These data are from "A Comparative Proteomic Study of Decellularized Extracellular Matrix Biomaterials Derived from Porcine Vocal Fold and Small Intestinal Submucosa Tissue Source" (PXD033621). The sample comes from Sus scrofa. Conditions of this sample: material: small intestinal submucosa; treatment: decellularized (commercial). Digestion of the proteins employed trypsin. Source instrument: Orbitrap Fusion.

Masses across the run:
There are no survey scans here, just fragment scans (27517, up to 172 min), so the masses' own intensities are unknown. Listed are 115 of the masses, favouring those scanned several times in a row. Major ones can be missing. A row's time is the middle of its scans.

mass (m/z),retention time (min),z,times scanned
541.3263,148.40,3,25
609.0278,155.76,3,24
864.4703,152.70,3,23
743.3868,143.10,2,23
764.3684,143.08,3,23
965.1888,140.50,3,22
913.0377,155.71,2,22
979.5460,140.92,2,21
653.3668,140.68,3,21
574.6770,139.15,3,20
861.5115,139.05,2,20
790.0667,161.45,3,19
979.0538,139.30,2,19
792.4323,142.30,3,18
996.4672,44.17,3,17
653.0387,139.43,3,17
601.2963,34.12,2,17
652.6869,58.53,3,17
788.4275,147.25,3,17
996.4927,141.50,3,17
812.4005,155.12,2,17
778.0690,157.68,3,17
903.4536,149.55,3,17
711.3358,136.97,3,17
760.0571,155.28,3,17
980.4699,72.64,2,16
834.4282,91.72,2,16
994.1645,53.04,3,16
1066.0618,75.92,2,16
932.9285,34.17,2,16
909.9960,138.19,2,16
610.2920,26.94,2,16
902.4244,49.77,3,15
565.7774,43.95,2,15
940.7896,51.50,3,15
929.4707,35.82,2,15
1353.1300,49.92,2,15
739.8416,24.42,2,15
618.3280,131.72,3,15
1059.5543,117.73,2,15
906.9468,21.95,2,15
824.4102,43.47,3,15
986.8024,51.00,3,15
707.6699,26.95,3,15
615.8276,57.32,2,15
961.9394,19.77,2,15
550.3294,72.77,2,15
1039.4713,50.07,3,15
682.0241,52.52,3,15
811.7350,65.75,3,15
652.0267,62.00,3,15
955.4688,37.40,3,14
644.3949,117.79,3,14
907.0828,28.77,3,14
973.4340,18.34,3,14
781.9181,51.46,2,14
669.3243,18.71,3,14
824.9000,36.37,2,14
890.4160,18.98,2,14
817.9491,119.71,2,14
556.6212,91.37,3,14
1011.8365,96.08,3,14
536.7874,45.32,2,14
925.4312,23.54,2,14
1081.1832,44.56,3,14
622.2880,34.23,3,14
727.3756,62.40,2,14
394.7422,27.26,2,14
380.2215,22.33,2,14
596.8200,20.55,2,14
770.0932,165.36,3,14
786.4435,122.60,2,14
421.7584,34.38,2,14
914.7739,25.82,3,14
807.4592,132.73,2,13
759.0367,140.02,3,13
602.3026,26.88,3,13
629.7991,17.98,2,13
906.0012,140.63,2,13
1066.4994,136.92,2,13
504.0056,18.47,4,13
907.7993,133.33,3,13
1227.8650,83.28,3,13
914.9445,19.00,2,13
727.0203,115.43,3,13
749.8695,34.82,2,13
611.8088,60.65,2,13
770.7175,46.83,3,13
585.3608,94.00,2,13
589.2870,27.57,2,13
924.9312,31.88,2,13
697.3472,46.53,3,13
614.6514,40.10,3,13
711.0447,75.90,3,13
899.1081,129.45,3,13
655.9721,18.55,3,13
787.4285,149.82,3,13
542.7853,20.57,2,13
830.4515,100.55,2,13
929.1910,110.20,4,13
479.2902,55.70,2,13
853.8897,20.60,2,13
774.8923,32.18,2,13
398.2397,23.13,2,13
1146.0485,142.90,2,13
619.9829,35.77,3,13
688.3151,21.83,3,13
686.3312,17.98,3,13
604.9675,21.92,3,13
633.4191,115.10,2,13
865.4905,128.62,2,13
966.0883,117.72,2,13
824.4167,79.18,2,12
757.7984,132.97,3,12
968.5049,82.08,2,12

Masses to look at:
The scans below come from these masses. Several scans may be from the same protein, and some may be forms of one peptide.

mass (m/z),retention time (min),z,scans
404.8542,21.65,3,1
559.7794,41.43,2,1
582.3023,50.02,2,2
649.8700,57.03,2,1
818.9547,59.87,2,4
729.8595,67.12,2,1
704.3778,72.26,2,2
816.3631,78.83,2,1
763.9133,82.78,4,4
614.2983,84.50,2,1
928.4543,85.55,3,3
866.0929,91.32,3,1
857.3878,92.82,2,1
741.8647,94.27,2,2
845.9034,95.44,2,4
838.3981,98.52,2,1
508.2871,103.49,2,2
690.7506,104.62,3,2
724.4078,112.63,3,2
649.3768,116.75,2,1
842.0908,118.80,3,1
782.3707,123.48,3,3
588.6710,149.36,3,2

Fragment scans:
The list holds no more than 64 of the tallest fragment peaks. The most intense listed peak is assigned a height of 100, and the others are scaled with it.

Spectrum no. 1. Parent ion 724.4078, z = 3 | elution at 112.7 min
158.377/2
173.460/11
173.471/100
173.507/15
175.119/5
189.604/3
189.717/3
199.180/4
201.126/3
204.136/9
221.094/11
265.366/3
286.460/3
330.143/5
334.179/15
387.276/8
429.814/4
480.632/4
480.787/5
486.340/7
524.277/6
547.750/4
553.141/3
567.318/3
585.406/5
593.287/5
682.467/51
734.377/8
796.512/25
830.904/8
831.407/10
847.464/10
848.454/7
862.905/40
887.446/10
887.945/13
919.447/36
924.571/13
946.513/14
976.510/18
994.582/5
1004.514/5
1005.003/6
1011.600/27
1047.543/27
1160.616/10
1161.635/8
Identified fragments: y6 682.467; y9 1011.600; b9 1047.543; y7 796.512; b8 976.510; y8 924.571; b7 847.464; b10 1160.616; y3 387.276; b6 734.377; y4 486.340; b9²⁺ 524.277; y9-NH3 994.582; y1 175.119; y5 585.406; internal SQN 330.143
Top hit: KFESEILEAISQNPVVIVR 0.99

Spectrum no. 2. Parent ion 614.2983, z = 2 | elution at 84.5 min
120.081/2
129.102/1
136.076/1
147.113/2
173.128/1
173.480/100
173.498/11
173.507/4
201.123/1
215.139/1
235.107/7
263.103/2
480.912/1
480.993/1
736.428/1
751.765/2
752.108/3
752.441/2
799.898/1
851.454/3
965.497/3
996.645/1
Identified fragments: a2 235.107; y8 965.497; y7 851.454; Imm-F 120.081; y1 147.113; b2 263.103; y1-H2O 129.102; y6 736.428
Top hit: DFNDFEITVK 0.90

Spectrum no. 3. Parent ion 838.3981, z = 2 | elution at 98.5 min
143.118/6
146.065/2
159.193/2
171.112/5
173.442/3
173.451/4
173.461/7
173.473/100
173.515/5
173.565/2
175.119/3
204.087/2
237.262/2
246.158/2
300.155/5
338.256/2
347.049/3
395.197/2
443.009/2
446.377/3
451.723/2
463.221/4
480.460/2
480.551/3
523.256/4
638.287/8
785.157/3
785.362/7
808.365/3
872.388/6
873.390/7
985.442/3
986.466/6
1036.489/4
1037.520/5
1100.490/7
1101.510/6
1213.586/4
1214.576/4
Identified fragments: y5 638.287; y6 785.362; y9 1100.490; a2 143.118; y7 872.388; b2 171.112; b3 300.155; y10 1213.586; y4 523.256; b4 463.221; y3 395.197
Top hit: GLEYLDLSFN[+0.9840]QM[+15.9949]TK 0.95

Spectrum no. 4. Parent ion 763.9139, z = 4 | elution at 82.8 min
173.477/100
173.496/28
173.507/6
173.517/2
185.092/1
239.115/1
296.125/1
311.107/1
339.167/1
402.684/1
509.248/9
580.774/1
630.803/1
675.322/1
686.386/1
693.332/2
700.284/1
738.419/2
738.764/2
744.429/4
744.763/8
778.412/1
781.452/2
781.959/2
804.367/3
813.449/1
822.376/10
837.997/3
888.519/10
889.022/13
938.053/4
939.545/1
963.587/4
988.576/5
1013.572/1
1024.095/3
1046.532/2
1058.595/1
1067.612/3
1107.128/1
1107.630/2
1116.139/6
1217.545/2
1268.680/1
Identified fragments: y16²⁺ M+1 889.022; y16²⁺ 888.519; b9 822.376; b6 509.248; y21³⁺ M+1 744.763; y21²⁺ 1116.139; y18²⁺ 988.576; y21³⁺ 744.429; y9 963.587; y17²⁺ 938.053; b9-H2O 804.367; y19²⁺ 1024.095; y20²⁺ 1067.612; y15²⁺ 837.997; y14²⁺ M+1 781.959; y21-NH3²⁺ 1107.630; y14²⁺ 781.452; b8 693.332; b13-H2O²⁺ 580.774; b8-H2O 675.322; b2 239.115; y21-H2O²⁺ 1107.128; b9-H2O²⁺ 402.684
Top hit: THAAGAPSEPSATVTIEELARPPPPTLTIK 0.90

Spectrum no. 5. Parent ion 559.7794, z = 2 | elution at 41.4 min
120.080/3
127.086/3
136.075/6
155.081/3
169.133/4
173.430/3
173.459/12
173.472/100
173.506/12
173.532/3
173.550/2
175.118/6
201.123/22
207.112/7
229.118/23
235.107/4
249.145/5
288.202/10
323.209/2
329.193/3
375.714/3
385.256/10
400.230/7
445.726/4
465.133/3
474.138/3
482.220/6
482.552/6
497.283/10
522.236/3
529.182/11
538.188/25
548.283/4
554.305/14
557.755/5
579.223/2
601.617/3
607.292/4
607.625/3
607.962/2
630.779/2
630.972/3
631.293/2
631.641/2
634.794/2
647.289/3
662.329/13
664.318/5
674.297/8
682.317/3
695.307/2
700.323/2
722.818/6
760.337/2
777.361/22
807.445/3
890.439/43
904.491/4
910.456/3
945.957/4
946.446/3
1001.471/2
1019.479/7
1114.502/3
Identified fragments: y7 890.439; b2 229.118; y6 777.361; a2 201.123; y5 662.329; y3 385.256; y2 288.202; y8 1019.479; y1 175.118; y4 548.283; y7²⁺ 445.726; y8-H2O 1001.471
Top hit: VELDNM[+31.9898]PLR 0.90

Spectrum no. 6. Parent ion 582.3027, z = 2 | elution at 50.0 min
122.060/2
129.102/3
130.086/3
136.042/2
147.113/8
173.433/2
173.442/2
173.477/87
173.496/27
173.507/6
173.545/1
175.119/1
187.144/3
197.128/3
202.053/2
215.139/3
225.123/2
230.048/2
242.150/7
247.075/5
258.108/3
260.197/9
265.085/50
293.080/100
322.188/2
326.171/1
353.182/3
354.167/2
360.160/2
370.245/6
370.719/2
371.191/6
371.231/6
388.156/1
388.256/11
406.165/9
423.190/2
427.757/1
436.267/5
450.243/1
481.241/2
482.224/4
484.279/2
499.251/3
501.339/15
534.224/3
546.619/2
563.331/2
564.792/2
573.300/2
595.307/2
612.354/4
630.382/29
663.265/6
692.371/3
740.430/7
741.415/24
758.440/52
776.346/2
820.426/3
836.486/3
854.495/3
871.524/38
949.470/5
Identified fragments: b2 293.080; y6 758.440; a2 265.085; y7 871.524; y5 630.382; y6-NH3 741.415; y4 501.339; y3 388.256; y2 260.197; b3 406.165; y1 147.113; y6-H2O 740.430; internal LQ 242.150; y3-H2O 370.245; internal ELQ 371.191; b5 663.265; y3-NH3 371.231; y7²⁺ 436.267; internal ELQ-H2O 353.182; y1-NH3 130.086; internal QE 258.108; internal QEIQ 499.251; y1-H2O 129.102; y7-NH3 854.495; b4 534.224; a1 136.042; internal LQEI 484.279; y6-H2O²⁺ 370.719; parent-H2O²⁺ 573.300; b6 776.346; y7-NH3²⁺ 427.757; b3-H2O 388.156
Top hit: M[+31.9898]ELQEIQLK 0.45; or M[+31.9898]EIQEIQLK 0.45; or something else 0.10
Leucine and isoleucine cannot be told apart here.

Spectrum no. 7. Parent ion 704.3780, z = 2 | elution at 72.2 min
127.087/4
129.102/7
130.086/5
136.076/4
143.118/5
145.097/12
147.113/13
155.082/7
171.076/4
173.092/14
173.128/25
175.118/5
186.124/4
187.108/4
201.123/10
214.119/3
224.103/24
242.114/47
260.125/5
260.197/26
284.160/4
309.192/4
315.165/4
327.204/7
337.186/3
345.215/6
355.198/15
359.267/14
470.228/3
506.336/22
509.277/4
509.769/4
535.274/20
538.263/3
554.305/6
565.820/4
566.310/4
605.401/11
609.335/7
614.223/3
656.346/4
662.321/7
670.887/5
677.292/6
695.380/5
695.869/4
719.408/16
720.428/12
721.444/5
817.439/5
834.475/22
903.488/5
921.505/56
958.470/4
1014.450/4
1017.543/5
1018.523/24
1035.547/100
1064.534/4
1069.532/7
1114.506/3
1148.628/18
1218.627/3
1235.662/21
Identified fragments: y9 1035.547; y8 921.505; b3-H2O 242.114; y2 260.197; internal SL-CO 173.128; y9-NH3 1018.523; y4 506.336; y7 834.475; y11 1235.662; y10 1148.628; b4-H2O 355.198; b2 173.092; y3 359.267; y1 147.113; a2 145.097; y6 720.428; y5 605.401; internal SL 201.123; b2-H2O 155.082; y1-H2O 129.102; y11-H2O²⁺ 609.335; y1-NH3 130.086; parent-H2O²⁺ 695.380; b3 260.125; y8-H2O 903.488; y9-H2O 1017.543; y7-NH3 817.439; internal SLN 315.165; y9-NH3²⁺ 509.769; y10-NH3²⁺ 566.310; parent-NH3²⁺ 695.869; y10-H2O²⁺ 565.820; y9-H2O²⁺ 509.277; y11-NH3 1218.627; b5-NH3 470.228
Top hit: ATSLNSNDVFVLK 0.99

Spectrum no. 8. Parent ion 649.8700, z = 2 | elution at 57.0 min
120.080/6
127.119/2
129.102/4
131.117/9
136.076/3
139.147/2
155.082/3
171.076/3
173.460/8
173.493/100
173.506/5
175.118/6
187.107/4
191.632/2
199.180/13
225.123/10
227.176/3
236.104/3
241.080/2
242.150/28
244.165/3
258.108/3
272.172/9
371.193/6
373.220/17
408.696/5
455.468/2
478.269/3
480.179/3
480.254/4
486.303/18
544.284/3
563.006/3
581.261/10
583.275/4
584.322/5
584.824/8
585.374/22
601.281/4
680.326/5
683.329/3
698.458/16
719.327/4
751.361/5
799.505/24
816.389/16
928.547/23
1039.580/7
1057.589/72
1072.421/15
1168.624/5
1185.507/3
Identified fragments: y9 1057.589; b2 242.150; y7 799.505; y8 928.547; y5 585.374; y4 486.303; y3 373.220; y6 698.458; b2-NH3 225.123; y2 272.172; y9-H2O 1039.580; b3 371.193; y1 175.118; y10-NH3 1168.624; y10-H2O²⁺ 584.322; b5-H2O 583.275; b5 601.281; internal QE 258.108
Top hit: LQEETLVITPR 0.99

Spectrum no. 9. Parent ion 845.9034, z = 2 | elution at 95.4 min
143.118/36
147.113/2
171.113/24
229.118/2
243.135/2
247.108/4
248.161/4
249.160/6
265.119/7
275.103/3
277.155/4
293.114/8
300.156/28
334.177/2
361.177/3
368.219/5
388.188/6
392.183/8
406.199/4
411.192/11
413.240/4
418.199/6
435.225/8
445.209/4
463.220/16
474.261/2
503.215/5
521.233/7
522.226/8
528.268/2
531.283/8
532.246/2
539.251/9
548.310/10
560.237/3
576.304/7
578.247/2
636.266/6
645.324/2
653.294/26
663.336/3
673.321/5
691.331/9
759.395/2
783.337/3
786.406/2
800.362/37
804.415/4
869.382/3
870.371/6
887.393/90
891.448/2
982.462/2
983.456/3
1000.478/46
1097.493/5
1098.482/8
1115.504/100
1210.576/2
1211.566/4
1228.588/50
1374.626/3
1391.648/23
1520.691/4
Compared with scan 3, the neutral mass is about 15.01 Da heavier. Shared peaks include that scan's b2, b3 and b4. Moved by the same mass: that scan's y5 to 653.294, y6 to 800.362, y7 to 887.393, y9 to 1115.504, y10 to 1228.588.
Identified fragments: y9 1115.504; y7 887.393; y10 1228.588; y8 1000.478; y6 800.362; a2 143.118; b3 300.156; y5 653.294; b2 171.113; y11 1391.648; b4 463.220; y3 411.192; a5 548.310; b6 691.331; y4 539.251; internal YLD 392.183; a4 435.225; y4-NH3 522.226; y9-NH3 1098.482; internal EY 293.114; b5 576.304; internal EY-CO 265.119; internal LEY-H2O 388.188; internal YL-CO 249.160; y7-NH3 870.371; y5-NH3 636.266; b6-H2O 673.321; y9-H2O 1097.493; y2 248.161; y12 1520.691; b4-H2O 445.209; b7 804.415; y10-NH3 1211.566; internal YL 277.155; internal LEY 406.199; y8-NH3 983.456; y7-H2O 869.382; a6 663.336; y6-NH3 783.337; y11-NH3 1374.626; internal EY-H2O 275.103; y10-H2O 1210.576; y1 147.113; y8-H2O 982.462; internal LD 229.118; b7-H2O 786.406; b8 891.448; internal LE 243.135
Top hit: GLEYLDLSFNQM[+31.9898]TK 0.90

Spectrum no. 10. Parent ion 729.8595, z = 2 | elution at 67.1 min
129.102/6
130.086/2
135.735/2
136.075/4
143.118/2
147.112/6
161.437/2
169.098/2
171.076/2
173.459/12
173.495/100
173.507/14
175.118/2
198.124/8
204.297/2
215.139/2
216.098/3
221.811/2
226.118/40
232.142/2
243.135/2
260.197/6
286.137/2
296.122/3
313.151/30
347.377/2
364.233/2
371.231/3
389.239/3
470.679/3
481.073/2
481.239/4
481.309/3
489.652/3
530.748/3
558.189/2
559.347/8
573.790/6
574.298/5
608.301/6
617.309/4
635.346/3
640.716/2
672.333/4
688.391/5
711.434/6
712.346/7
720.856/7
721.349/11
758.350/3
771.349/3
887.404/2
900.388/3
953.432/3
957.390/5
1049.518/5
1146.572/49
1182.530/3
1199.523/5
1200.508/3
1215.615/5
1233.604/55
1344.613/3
Identified fragments: y11 1233.604; y10 1146.572; b2 226.118; b3 313.151; parent-NH3²⁺ 721.349; y5 559.347; a2 198.124; parent-H2O²⁺ 720.856; y10²⁺ 573.790; y1-H2O 129.102; y1 147.112; y2 260.197; y11-H2O²⁺ 608.301; b11 1199.523; y6 688.391; y9 1049.518; b9 957.390; y12-H2O²⁺ 672.333; y11²⁺ 617.309; y3 389.239; internal QS 216.098; y3-H2O 371.231; b8 900.388; b3-NH3 296.122; internal LE-CO 215.139; y1-NH3 130.086; internal LE 243.135
Top hit: PQSPC[+58.0055]SLEGIEIK 0.99

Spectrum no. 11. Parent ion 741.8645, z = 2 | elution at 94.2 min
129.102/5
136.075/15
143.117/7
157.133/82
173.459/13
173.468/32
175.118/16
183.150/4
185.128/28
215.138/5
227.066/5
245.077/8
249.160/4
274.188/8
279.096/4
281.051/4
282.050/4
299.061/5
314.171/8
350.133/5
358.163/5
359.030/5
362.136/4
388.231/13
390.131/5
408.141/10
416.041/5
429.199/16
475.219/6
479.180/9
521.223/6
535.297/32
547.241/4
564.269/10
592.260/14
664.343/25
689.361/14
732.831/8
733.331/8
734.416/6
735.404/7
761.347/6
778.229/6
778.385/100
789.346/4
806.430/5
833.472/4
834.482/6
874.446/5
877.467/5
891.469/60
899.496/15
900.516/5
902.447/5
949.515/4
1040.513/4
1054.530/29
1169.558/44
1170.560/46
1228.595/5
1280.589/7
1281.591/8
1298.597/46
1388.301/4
Identified fragments: y6 778.385; a2 157.133; y7 891.469; y10 1298.597; y9 M+1 1170.560; y9 1169.558; y4 535.297; y8 1054.530; b2 185.128; y5 664.343; b4 429.199; y1 175.118; Imm-Y 136.075; b5 592.260; y3 388.231; internal EDY 408.141; a5 564.269; y10-H2O M+1 1281.591; y2 274.188; b3 314.171; internal ED 245.077; y10-H2O 1280.589; internal IEDY 521.223; internal EDY-H2O 390.131; y7-NH3 874.446; internal ED-H2O 227.066; internal IED 358.163; internal DY 279.096
Top hit: AIEDYINEFNVR 0.99

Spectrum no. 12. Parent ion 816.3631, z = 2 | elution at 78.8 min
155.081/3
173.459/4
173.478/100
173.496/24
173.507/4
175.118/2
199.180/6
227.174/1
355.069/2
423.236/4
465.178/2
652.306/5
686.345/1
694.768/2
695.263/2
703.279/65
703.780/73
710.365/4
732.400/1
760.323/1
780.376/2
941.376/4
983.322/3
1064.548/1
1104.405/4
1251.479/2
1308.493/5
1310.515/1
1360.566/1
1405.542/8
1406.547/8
Identified fragments: y12²⁺ M+1 703.780; y12²⁺ 703.279; y12 M+1 1406.547; y12 1405.542; a2 199.180; y11 1308.493; y6 652.306; y8 941.376; y9 1104.405; y3 423.236; internal PGFM[+31.9898] 465.178; y1 175.118; y10 1251.479; y12-NH3²⁺ 694.768; y7 780.376; b2 227.174
Top hit: IIPGFM[+31.9898]C[+58.0055]QGGDFTR 0.90

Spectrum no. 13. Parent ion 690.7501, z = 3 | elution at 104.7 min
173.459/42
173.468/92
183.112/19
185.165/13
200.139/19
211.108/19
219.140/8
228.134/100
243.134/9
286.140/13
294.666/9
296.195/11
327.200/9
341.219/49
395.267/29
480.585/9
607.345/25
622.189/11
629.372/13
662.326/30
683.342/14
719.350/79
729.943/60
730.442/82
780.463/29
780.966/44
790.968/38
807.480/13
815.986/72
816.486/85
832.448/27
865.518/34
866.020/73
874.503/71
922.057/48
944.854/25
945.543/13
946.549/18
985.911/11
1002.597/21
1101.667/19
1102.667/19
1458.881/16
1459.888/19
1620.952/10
Identified fragments: b2 228.134; y15²⁺ M+1 816.486; y13²⁺ M+1 730.442; y15²⁺ 815.986; y8 874.503; y13²⁺ 729.943; b3 341.219; y17²⁺ 922.057; y14²⁺ M+1 780.966; y16²⁺ 865.518; y14²⁺ 780.463; y5 607.345; y9 1002.597; y10 M+1 1102.667; b2-NH3 211.108; y10 1101.667; y13 M+1 1459.888; a2 200.139; y13 1458.881; internal NLV 327.200
Top hit: LNLVATPLFVKPGIPYSIK 0.99

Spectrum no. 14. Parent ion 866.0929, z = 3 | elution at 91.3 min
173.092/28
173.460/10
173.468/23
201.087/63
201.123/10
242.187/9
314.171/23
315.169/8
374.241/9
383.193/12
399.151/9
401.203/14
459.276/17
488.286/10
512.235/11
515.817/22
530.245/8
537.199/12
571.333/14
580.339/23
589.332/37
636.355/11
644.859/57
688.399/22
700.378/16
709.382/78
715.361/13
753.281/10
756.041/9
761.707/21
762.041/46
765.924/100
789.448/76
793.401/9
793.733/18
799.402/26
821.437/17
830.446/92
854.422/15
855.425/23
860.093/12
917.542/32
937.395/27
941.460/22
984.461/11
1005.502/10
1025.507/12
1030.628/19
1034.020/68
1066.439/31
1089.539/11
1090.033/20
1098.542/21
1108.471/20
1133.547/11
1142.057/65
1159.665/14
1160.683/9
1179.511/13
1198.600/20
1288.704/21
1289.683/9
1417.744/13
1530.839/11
Identified fragments: y13²⁺ 765.924; y14²⁺ 830.446; y12²⁺ 709.382; y7 789.448; y18²⁺ 1034.020; y20²⁺ 1142.057; b2 201.087; y11²⁺ 644.859; y20³⁺ M+1 762.041; y5 589.332; y8 917.542; b10 1066.439; a2 173.092; b9 937.395; y21³⁺ 799.402; y10²⁺ 580.339; b3 314.171; y9²⁺ 515.817; y6 688.399; y16²⁺ 941.460; y19²⁺ 1098.542; y11 1288.704; y20³⁺ 761.707; y21²⁺ 1198.600; y19-NH3²⁺ 1090.033; y9 1030.628; y8²⁺ 459.276; y14-H2O²⁺ 821.437; y12-H2O²⁺ 700.378; y10-H2O²⁺ 571.333; b4 401.203; y10 1159.665; b7 715.361; b11 1179.511; y12 1417.744; parent-H2O³⁺ 860.093; b4-H2O 383.193; y18-NH3²⁺ 1025.507; y19-H2O²⁺ 1089.539; y13 1530.839; y20-NH3²⁺ 1133.547; b5-H2O 512.235; internal LS 201.123; y4 488.286; y17²⁺ 1005.502; y3 374.241; y2-H2O 242.187; internal EGK 315.169; b5 530.245
Top hit: AELSEGKC[+47.9847]AELEEELKTVTNNLK 0.90

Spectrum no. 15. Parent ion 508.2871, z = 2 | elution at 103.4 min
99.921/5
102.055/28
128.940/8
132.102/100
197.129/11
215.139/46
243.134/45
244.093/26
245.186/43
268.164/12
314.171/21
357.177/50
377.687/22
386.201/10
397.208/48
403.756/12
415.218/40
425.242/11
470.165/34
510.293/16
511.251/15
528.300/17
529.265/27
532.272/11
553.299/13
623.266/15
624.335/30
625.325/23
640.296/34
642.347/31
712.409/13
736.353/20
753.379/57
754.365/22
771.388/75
Identified fragments: y1 132.102; b7 771.388; b7-H2O 753.379; internal INE 357.177; b4-H2O 397.208; a2 215.139; b2 243.134; y2 245.186; b4 415.218; b6 642.347; b6-H2O 624.335; Imm-E 102.055; internal NE 244.093; b7-NH3 754.365; b3 314.171; b5 528.300; b5-H2O 510.293
Top hit: LEATINELI 0.99

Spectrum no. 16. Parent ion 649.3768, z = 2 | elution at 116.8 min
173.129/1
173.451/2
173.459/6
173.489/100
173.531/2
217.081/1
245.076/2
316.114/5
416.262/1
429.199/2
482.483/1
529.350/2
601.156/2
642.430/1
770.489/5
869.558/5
Identified fragments: b3 316.114; y6 770.489; y7 869.558; b2 245.076; b4 429.199; y4 529.350; y5 642.430; y3 416.262; a2 217.081
Top hit: DEALVQLLLQR 0.99

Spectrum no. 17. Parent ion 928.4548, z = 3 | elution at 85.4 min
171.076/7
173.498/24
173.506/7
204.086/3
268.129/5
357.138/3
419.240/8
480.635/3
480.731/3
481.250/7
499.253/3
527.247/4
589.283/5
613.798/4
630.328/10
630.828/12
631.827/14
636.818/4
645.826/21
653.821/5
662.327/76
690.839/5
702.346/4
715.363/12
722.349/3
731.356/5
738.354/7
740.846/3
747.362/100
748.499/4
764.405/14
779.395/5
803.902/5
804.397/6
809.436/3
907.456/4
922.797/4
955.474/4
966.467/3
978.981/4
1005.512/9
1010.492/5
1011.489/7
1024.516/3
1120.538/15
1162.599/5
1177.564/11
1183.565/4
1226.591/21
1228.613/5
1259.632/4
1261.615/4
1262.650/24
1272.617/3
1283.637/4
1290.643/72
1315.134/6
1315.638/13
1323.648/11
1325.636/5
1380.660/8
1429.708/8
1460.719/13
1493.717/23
Identified fragments: no ion series assigned
Top hit: no confident match

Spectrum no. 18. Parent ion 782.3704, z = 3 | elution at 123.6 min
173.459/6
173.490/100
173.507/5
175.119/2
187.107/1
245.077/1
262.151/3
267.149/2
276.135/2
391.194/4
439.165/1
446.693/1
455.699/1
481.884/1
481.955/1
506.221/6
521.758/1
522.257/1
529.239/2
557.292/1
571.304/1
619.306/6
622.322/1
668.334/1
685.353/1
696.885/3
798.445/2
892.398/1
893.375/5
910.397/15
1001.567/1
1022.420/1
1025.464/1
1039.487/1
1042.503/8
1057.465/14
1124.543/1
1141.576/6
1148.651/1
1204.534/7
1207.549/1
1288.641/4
Identified fragments: y7 910.397; y8 1057.465; b9 1042.503; y9 1204.534; y5 619.306; b10 1141.576; y4 506.221; y7-NH3 893.375; b11 1288.641; y3 391.194; y2 262.151; y8²⁺ 529.239; y1 175.119; b7 798.445; internal FQ 276.135; y7-H2O²⁺ 446.693; internal ED 245.077; y7²⁺ 455.699; b9²⁺ M+1 522.257; b9²⁺ 521.758; b5 571.304; b6 685.353; b10-NH3 1124.543; internal FQM[+31.9898] 439.165
Top hit: LKDVDNLEDVFFQM[+31.9898]LDESR 0.85; or something else 0.15

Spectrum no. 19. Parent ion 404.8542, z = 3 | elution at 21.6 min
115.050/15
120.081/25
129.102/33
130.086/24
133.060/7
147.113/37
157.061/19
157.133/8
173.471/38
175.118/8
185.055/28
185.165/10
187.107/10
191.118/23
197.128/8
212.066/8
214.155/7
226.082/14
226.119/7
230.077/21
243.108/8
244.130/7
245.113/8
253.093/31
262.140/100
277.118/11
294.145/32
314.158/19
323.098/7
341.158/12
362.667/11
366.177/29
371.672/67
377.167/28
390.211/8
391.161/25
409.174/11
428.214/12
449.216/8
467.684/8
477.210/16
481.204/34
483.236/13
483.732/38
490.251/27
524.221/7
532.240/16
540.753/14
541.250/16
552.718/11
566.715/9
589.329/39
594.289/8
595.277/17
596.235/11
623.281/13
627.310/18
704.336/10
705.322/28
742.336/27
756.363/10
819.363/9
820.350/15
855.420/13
Identified fragments: y2 262.140; y6²⁺ 371.672; y8-NH3²⁺ 483.732; y1 147.113; internal DHID 481.204; y1-H2O 129.102; internal DH 253.093; internal IDH 366.177; y3 377.167; y6 742.336; y4 490.251; y1-NH3 130.086; b2 230.077; y5²⁺ 314.158; y5 627.310; y9-H2O²⁺ M+1 541.250; y9-H2O²⁺ 540.753; y8-H2O²⁺ 483.236; y7 855.420; y7²⁺ 428.214; y6-H2O²⁺ 362.667; b7-NH3 819.363; y2-NH3 245.113; b2-H2O 212.066; y2-H2O 244.130
Top hit: NN[+0.9840]QIDHIDDK 0.50; or N[+0.9840]NQIDHIDDK 0.45
The doubt is over which residue is modified.

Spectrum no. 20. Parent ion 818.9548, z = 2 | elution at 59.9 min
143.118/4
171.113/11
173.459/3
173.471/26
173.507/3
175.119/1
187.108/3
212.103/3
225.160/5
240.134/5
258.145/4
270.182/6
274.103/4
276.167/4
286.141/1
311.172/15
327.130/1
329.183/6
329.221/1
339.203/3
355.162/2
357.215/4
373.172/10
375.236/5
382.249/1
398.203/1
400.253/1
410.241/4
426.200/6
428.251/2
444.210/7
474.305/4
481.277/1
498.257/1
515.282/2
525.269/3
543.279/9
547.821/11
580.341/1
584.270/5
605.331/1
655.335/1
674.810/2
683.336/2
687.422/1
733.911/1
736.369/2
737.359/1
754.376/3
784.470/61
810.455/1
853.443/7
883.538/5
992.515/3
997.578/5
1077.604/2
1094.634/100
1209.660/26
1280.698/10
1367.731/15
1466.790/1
Identified fragments: y10 1094.634; y7 784.470; y11 1209.660; internal PNV 311.172; y13 1367.731; y10²⁺ 547.821; b2 171.113; y12 1280.698; internal VSAD 373.172; b6 543.279; b9 853.443; b3 270.182; internal AVSA 329.183; internal DPNV 426.200; y9 997.578; internal AVS-H2O 240.134; y8 883.538; y3 375.236; b4 357.215; y4 474.305; b5-H2O 410.241; a2 143.118; y2 276.167; internal AVS 258.145; internal SAD 274.103; b6-H2O 525.269; b8 754.376; internal VS 187.108; internal PN 212.103; b4-H2O 339.203; y10-NH3 1077.604; b5 428.251; b8-H2O 736.369; a6 515.282; y14²⁺ 733.911; y14 1466.790; y1 175.119; a5 400.253; y6 687.422; y11²⁺ 605.331; internal DPN 327.130; a4 329.221
Top hit: VAVSADPNVPNVVVTR 0.99

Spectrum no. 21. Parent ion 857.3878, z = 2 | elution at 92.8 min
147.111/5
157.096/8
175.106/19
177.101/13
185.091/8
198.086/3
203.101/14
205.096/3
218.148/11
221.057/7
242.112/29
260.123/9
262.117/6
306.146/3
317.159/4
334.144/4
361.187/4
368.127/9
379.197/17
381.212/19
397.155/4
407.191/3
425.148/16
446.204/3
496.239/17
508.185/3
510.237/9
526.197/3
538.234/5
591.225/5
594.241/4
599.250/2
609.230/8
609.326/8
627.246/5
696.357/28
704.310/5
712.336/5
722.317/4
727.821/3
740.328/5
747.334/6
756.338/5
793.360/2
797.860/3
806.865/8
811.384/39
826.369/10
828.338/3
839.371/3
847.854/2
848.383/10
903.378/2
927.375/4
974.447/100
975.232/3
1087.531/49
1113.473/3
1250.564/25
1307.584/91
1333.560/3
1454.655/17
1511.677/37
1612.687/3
Identified fragments: y8 974.447; y11 1307.584; y9 1087.531; y7 811.384; y13 1511.677; b3-H2O 242.112; y6 696.357; y10 1250.564; y3 381.212; a2 175.106; a4 379.197; y12 1454.655; y4 496.239; internal GFGM[+31.9898] 425.148; b2 203.101; internal GF-CO 177.101; y2 218.148; parent-H2O²⁺ 848.383; internal FGM[+31.9898] 368.127; b3 260.123; y5 609.326; y14²⁺ 806.865; b2-H2O 185.091; b6-H2O 609.230; internal GM[+31.9898] 221.057; y13-H2O²⁺ 747.334; internal GFG 262.117; b7 740.328; b6 627.246; y13²⁺ 756.338; a7 712.336; y1 147.111; b7-H2O 722.317; internal GM[+31.9898]I 334.144; b5-H2O 446.204; internal TGF 306.146; b4 407.191; y12²⁺ 727.821; y14-H2O²⁺ 797.860; internal GF 205.096; b12 1333.560; y7-H2O 793.360; b8 903.378; a6 599.250
Top hit: TTGFGM[+31.9898]IYDSLDYAK 0.90

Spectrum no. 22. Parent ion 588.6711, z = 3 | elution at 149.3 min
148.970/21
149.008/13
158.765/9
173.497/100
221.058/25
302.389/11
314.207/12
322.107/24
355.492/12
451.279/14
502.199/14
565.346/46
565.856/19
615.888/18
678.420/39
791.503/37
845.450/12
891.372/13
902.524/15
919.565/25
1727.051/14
Identified fragments: y5 565.346; y6 678.420; y7 791.503; y8 919.565; b2 221.058; b3 322.107; y11²⁺ 615.888; y8-NH3 902.524; y8-H2O²⁺ 451.279; b8 845.450; internal TLV 314.207
Top hit: GM[+31.9898]TLVTPLQLLLFASK 0.40; or something else 0.60

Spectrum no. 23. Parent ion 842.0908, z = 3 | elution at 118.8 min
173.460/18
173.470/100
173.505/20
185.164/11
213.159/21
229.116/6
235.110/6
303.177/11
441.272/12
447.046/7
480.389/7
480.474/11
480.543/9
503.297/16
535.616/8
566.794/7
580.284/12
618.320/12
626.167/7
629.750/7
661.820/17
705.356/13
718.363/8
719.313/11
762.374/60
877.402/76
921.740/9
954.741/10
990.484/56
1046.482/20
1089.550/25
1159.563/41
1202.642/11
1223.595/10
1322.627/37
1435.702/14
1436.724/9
Identified fragments: y9 877.402; y8 762.374; y10 990.484; b11 1159.563; b12 1322.627; y11 1089.550; b2 213.159; b10 1046.482; y5 503.297; b13 1435.702; y7 705.356; b4 441.272; y6 618.320; y3 303.177; a2 185.164; y12 1202.642
Top hit: IVLDPSGSM[+31.9898]NIYLVLDGSDSIGAR 0.80; or something else 0.20

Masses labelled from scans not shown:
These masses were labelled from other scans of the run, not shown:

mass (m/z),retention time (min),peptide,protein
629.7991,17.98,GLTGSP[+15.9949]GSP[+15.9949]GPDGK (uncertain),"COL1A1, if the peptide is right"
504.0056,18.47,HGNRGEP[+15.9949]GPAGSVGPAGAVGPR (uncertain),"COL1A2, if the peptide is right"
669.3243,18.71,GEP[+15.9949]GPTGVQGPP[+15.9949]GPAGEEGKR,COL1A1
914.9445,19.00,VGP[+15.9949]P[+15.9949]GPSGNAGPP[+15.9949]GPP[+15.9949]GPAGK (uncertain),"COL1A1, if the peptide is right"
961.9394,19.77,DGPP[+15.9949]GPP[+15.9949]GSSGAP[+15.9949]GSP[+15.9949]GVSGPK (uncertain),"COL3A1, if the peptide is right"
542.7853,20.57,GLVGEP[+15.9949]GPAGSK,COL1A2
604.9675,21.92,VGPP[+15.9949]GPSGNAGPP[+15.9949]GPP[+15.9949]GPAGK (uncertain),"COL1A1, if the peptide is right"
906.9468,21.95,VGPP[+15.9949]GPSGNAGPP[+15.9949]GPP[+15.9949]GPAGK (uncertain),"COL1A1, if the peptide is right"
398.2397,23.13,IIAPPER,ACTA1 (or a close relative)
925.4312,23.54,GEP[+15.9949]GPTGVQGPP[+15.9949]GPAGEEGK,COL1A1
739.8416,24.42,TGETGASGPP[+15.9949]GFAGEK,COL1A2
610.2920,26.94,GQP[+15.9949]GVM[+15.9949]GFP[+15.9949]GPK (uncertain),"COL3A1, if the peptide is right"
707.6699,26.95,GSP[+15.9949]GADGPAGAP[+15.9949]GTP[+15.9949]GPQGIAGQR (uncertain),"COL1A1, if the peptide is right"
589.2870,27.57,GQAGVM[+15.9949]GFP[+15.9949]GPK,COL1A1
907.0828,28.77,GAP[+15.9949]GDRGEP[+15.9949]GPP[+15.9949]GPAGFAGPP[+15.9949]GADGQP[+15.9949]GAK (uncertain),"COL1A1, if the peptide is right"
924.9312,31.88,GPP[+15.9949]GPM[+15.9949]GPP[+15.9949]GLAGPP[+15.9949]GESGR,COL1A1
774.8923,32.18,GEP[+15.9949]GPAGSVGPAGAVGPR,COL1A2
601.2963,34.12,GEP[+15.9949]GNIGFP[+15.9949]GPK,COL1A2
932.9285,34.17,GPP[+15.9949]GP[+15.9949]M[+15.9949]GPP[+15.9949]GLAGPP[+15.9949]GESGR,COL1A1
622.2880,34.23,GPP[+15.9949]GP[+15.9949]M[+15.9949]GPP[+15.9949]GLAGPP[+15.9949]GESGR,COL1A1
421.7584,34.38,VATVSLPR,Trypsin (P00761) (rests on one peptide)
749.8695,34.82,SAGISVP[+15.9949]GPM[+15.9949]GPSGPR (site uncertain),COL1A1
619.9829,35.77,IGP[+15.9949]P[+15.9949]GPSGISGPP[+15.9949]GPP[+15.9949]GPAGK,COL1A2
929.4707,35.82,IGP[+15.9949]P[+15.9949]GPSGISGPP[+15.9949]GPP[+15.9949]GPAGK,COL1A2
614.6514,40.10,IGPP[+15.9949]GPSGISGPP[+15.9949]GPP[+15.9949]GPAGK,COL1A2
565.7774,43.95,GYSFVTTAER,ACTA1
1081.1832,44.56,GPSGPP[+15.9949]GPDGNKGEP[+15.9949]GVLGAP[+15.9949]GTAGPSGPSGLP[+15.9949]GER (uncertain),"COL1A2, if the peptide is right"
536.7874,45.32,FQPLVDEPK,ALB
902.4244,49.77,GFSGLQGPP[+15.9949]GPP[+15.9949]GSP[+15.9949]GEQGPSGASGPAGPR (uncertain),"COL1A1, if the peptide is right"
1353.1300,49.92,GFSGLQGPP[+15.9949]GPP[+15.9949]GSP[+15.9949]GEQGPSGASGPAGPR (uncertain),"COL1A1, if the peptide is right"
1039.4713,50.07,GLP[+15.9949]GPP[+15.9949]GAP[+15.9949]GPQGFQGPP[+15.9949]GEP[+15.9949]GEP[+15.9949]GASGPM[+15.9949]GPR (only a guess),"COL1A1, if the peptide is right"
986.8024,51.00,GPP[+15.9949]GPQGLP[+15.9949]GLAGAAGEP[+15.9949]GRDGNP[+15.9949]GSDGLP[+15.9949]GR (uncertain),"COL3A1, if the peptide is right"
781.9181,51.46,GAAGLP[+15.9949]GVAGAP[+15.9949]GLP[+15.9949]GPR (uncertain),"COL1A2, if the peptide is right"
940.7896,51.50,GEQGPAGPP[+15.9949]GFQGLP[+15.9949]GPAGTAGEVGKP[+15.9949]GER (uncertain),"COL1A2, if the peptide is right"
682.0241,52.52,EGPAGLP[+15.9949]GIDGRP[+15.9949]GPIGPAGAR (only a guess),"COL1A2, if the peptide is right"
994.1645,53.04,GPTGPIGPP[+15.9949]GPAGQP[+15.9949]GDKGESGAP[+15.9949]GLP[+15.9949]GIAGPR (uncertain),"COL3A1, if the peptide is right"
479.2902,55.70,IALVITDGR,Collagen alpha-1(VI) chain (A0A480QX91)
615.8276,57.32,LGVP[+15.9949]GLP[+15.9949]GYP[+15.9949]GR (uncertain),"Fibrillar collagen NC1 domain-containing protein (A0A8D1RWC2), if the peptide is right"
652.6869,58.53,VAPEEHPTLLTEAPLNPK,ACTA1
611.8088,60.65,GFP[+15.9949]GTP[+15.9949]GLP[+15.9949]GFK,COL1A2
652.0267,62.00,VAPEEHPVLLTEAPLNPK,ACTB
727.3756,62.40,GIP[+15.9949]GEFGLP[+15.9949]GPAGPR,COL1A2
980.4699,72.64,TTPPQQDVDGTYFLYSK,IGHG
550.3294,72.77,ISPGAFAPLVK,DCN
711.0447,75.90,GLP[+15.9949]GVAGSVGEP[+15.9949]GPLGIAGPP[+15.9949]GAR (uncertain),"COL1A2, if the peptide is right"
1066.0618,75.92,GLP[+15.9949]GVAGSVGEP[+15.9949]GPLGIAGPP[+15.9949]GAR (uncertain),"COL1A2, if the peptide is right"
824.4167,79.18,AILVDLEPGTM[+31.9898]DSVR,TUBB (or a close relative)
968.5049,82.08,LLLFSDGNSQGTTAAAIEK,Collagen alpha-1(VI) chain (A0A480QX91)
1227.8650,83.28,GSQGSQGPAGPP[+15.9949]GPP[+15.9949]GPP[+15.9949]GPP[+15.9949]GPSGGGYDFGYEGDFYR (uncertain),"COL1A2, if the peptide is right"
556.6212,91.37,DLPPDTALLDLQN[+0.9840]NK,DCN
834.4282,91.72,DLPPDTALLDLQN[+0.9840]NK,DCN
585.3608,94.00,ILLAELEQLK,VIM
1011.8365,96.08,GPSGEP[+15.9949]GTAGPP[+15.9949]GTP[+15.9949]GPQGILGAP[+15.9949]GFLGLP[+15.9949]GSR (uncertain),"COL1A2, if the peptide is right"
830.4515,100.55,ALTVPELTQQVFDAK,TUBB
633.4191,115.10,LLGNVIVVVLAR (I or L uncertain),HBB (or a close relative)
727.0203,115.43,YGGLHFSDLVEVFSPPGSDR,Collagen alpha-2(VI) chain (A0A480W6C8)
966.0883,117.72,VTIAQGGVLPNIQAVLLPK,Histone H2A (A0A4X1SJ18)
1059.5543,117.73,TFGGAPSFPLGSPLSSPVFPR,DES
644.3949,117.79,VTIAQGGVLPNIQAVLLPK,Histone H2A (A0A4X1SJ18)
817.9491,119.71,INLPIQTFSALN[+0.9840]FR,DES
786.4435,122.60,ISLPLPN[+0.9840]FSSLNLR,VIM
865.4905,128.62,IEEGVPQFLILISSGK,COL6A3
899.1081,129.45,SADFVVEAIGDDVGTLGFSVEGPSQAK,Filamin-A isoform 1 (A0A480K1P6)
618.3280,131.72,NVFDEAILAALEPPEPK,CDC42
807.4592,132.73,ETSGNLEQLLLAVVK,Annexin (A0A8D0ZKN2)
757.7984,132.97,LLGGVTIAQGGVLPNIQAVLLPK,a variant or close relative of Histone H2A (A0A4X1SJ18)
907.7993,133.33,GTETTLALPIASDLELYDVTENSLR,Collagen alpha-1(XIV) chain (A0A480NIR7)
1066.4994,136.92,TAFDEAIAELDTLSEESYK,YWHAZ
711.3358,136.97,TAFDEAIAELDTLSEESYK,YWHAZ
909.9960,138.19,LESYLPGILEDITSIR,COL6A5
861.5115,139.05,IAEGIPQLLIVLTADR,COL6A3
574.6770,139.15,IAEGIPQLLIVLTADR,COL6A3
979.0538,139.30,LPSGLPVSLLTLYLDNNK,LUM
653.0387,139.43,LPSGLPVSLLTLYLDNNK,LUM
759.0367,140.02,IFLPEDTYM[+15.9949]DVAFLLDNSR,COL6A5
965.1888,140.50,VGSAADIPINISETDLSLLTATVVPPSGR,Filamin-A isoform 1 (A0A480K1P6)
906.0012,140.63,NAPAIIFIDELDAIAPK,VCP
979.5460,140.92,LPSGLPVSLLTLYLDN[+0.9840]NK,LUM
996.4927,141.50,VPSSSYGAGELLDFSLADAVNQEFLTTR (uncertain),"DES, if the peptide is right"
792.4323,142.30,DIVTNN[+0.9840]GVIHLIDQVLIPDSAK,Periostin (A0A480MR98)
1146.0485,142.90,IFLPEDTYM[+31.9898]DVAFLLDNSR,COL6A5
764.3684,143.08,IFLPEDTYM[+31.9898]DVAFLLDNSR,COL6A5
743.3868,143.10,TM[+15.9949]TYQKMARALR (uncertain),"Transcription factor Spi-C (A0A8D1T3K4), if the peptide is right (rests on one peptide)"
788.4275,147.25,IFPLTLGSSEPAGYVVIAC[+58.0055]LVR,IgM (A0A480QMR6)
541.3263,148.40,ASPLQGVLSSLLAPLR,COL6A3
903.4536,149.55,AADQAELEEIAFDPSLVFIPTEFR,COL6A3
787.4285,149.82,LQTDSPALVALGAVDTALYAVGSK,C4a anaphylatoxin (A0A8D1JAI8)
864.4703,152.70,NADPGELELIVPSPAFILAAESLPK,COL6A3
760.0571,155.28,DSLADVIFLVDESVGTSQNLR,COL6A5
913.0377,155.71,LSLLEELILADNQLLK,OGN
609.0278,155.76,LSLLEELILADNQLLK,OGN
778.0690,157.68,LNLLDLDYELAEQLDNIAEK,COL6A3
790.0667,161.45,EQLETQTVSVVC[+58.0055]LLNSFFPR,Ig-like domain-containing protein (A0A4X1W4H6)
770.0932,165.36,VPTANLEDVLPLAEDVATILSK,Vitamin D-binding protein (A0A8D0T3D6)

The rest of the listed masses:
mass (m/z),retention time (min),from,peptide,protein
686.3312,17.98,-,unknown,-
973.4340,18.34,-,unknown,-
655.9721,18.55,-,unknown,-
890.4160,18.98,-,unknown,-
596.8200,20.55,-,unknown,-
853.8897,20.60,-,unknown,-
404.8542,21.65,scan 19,NN[+0.9840]QIDHIDDK (site uncertain),LUM
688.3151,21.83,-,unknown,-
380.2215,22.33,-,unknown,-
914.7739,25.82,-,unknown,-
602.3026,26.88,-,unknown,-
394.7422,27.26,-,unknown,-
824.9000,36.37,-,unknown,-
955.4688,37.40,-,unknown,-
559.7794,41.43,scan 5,VELDNM[+31.9898]PLR,Non-POU domain-containing octamer-binding protein (A0A8D0YYW2)
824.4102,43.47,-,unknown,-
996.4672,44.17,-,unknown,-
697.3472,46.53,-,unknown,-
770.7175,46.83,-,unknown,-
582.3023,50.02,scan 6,M[+31.9898]ELQEIQLK (I or L uncertain),TPM1 (or a close relative)
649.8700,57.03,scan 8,LQEETLVITPR,VIL1
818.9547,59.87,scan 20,VAVSADPNVPNVVVTR,ARHGDIA
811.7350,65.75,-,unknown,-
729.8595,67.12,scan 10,PQSPC[+58.0055]SLEGIEIK,CFB
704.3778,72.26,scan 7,ATSLNSNDVFVLK,a variant or close relative of VIL1
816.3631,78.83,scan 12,IIPGFM[+31.9898]C[+58.0055]QGGDFTR,PPIA
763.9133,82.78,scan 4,THAAGAPSEPSATVTIEELARPPPPTLTIK,Alpha-1-B glycoprotein (A0A8D1N9D4)
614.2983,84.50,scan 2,DFNDFEITVK,Complement component C5 (Q6VPV1)
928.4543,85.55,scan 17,unknown,-
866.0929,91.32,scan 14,AELSEGKC[+47.9847]AELEEELKTVTNNLK,TPM1
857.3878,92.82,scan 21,TTGFGM[+31.9898]IYDSLDYAK,40S ribosomal protein S24 (A0A8D1JI61)
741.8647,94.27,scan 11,AIEDYINEFNVR,Complement component C9 (A0A8D1TYD7)
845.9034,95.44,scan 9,GLEYLDLSFNQM[+31.9898]TK,LUM
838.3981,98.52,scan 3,GLEYLDLSFN[+0.9840]QM[+15.9949]TK,LUM
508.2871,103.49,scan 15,LEATINELI,TXN
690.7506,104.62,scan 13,LNLVATPLFVKPGIPYSIK,Complement component C5 (Q6VPV1)
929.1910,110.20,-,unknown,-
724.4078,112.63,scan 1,KFESEILEAISQNPVVIVR,DHX9
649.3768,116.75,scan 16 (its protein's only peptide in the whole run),DEALVQLLLQR,NAALADL1 (rests on one peptide)
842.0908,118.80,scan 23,IVLDPSGSM[+31.9898]NIYLVLDGSDSIGAR (uncertain),"CFB, if the peptide is right"
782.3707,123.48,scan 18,LKDVDNLEDVFFQM[+31.9898]LDESR,CFB
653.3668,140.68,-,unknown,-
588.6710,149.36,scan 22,GM[+31.9898]TLVTPLQLLLFASK (only a guess),"DHX9, if the peptide is right"
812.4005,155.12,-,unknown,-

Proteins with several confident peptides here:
- Scans 2 and 13: 2 peptides of Complement component C5 (Q6VPV1). These scans cover residues 242-251 and 354-372 of its 1677 residues.
- Scans 3, 9 and 19: 2 peptides of Lumican (LUM, A0A8D1H059). These scans cover residues 87-96 and 197-210 of its 350 residues.
- Scans 6 and 14: 2 peptides of Tropomyosin alpha-4 chain (TPM1, A0A4X1TY88). These scans cover residues 246-254 and 288-310 of its 389 residues. 1 of the peptides could also come from a close relative.
- Scans 7 and 8: 2 peptides of Villin-1 (VIL1, Q29261) or of its close relatives.
- Scans 10 and 18: 2 peptides of Complement factor B (CFB, Q03710). These scans cover residues 33-45 and 455-473 of its 765 residues. Scan 23 may belong here too.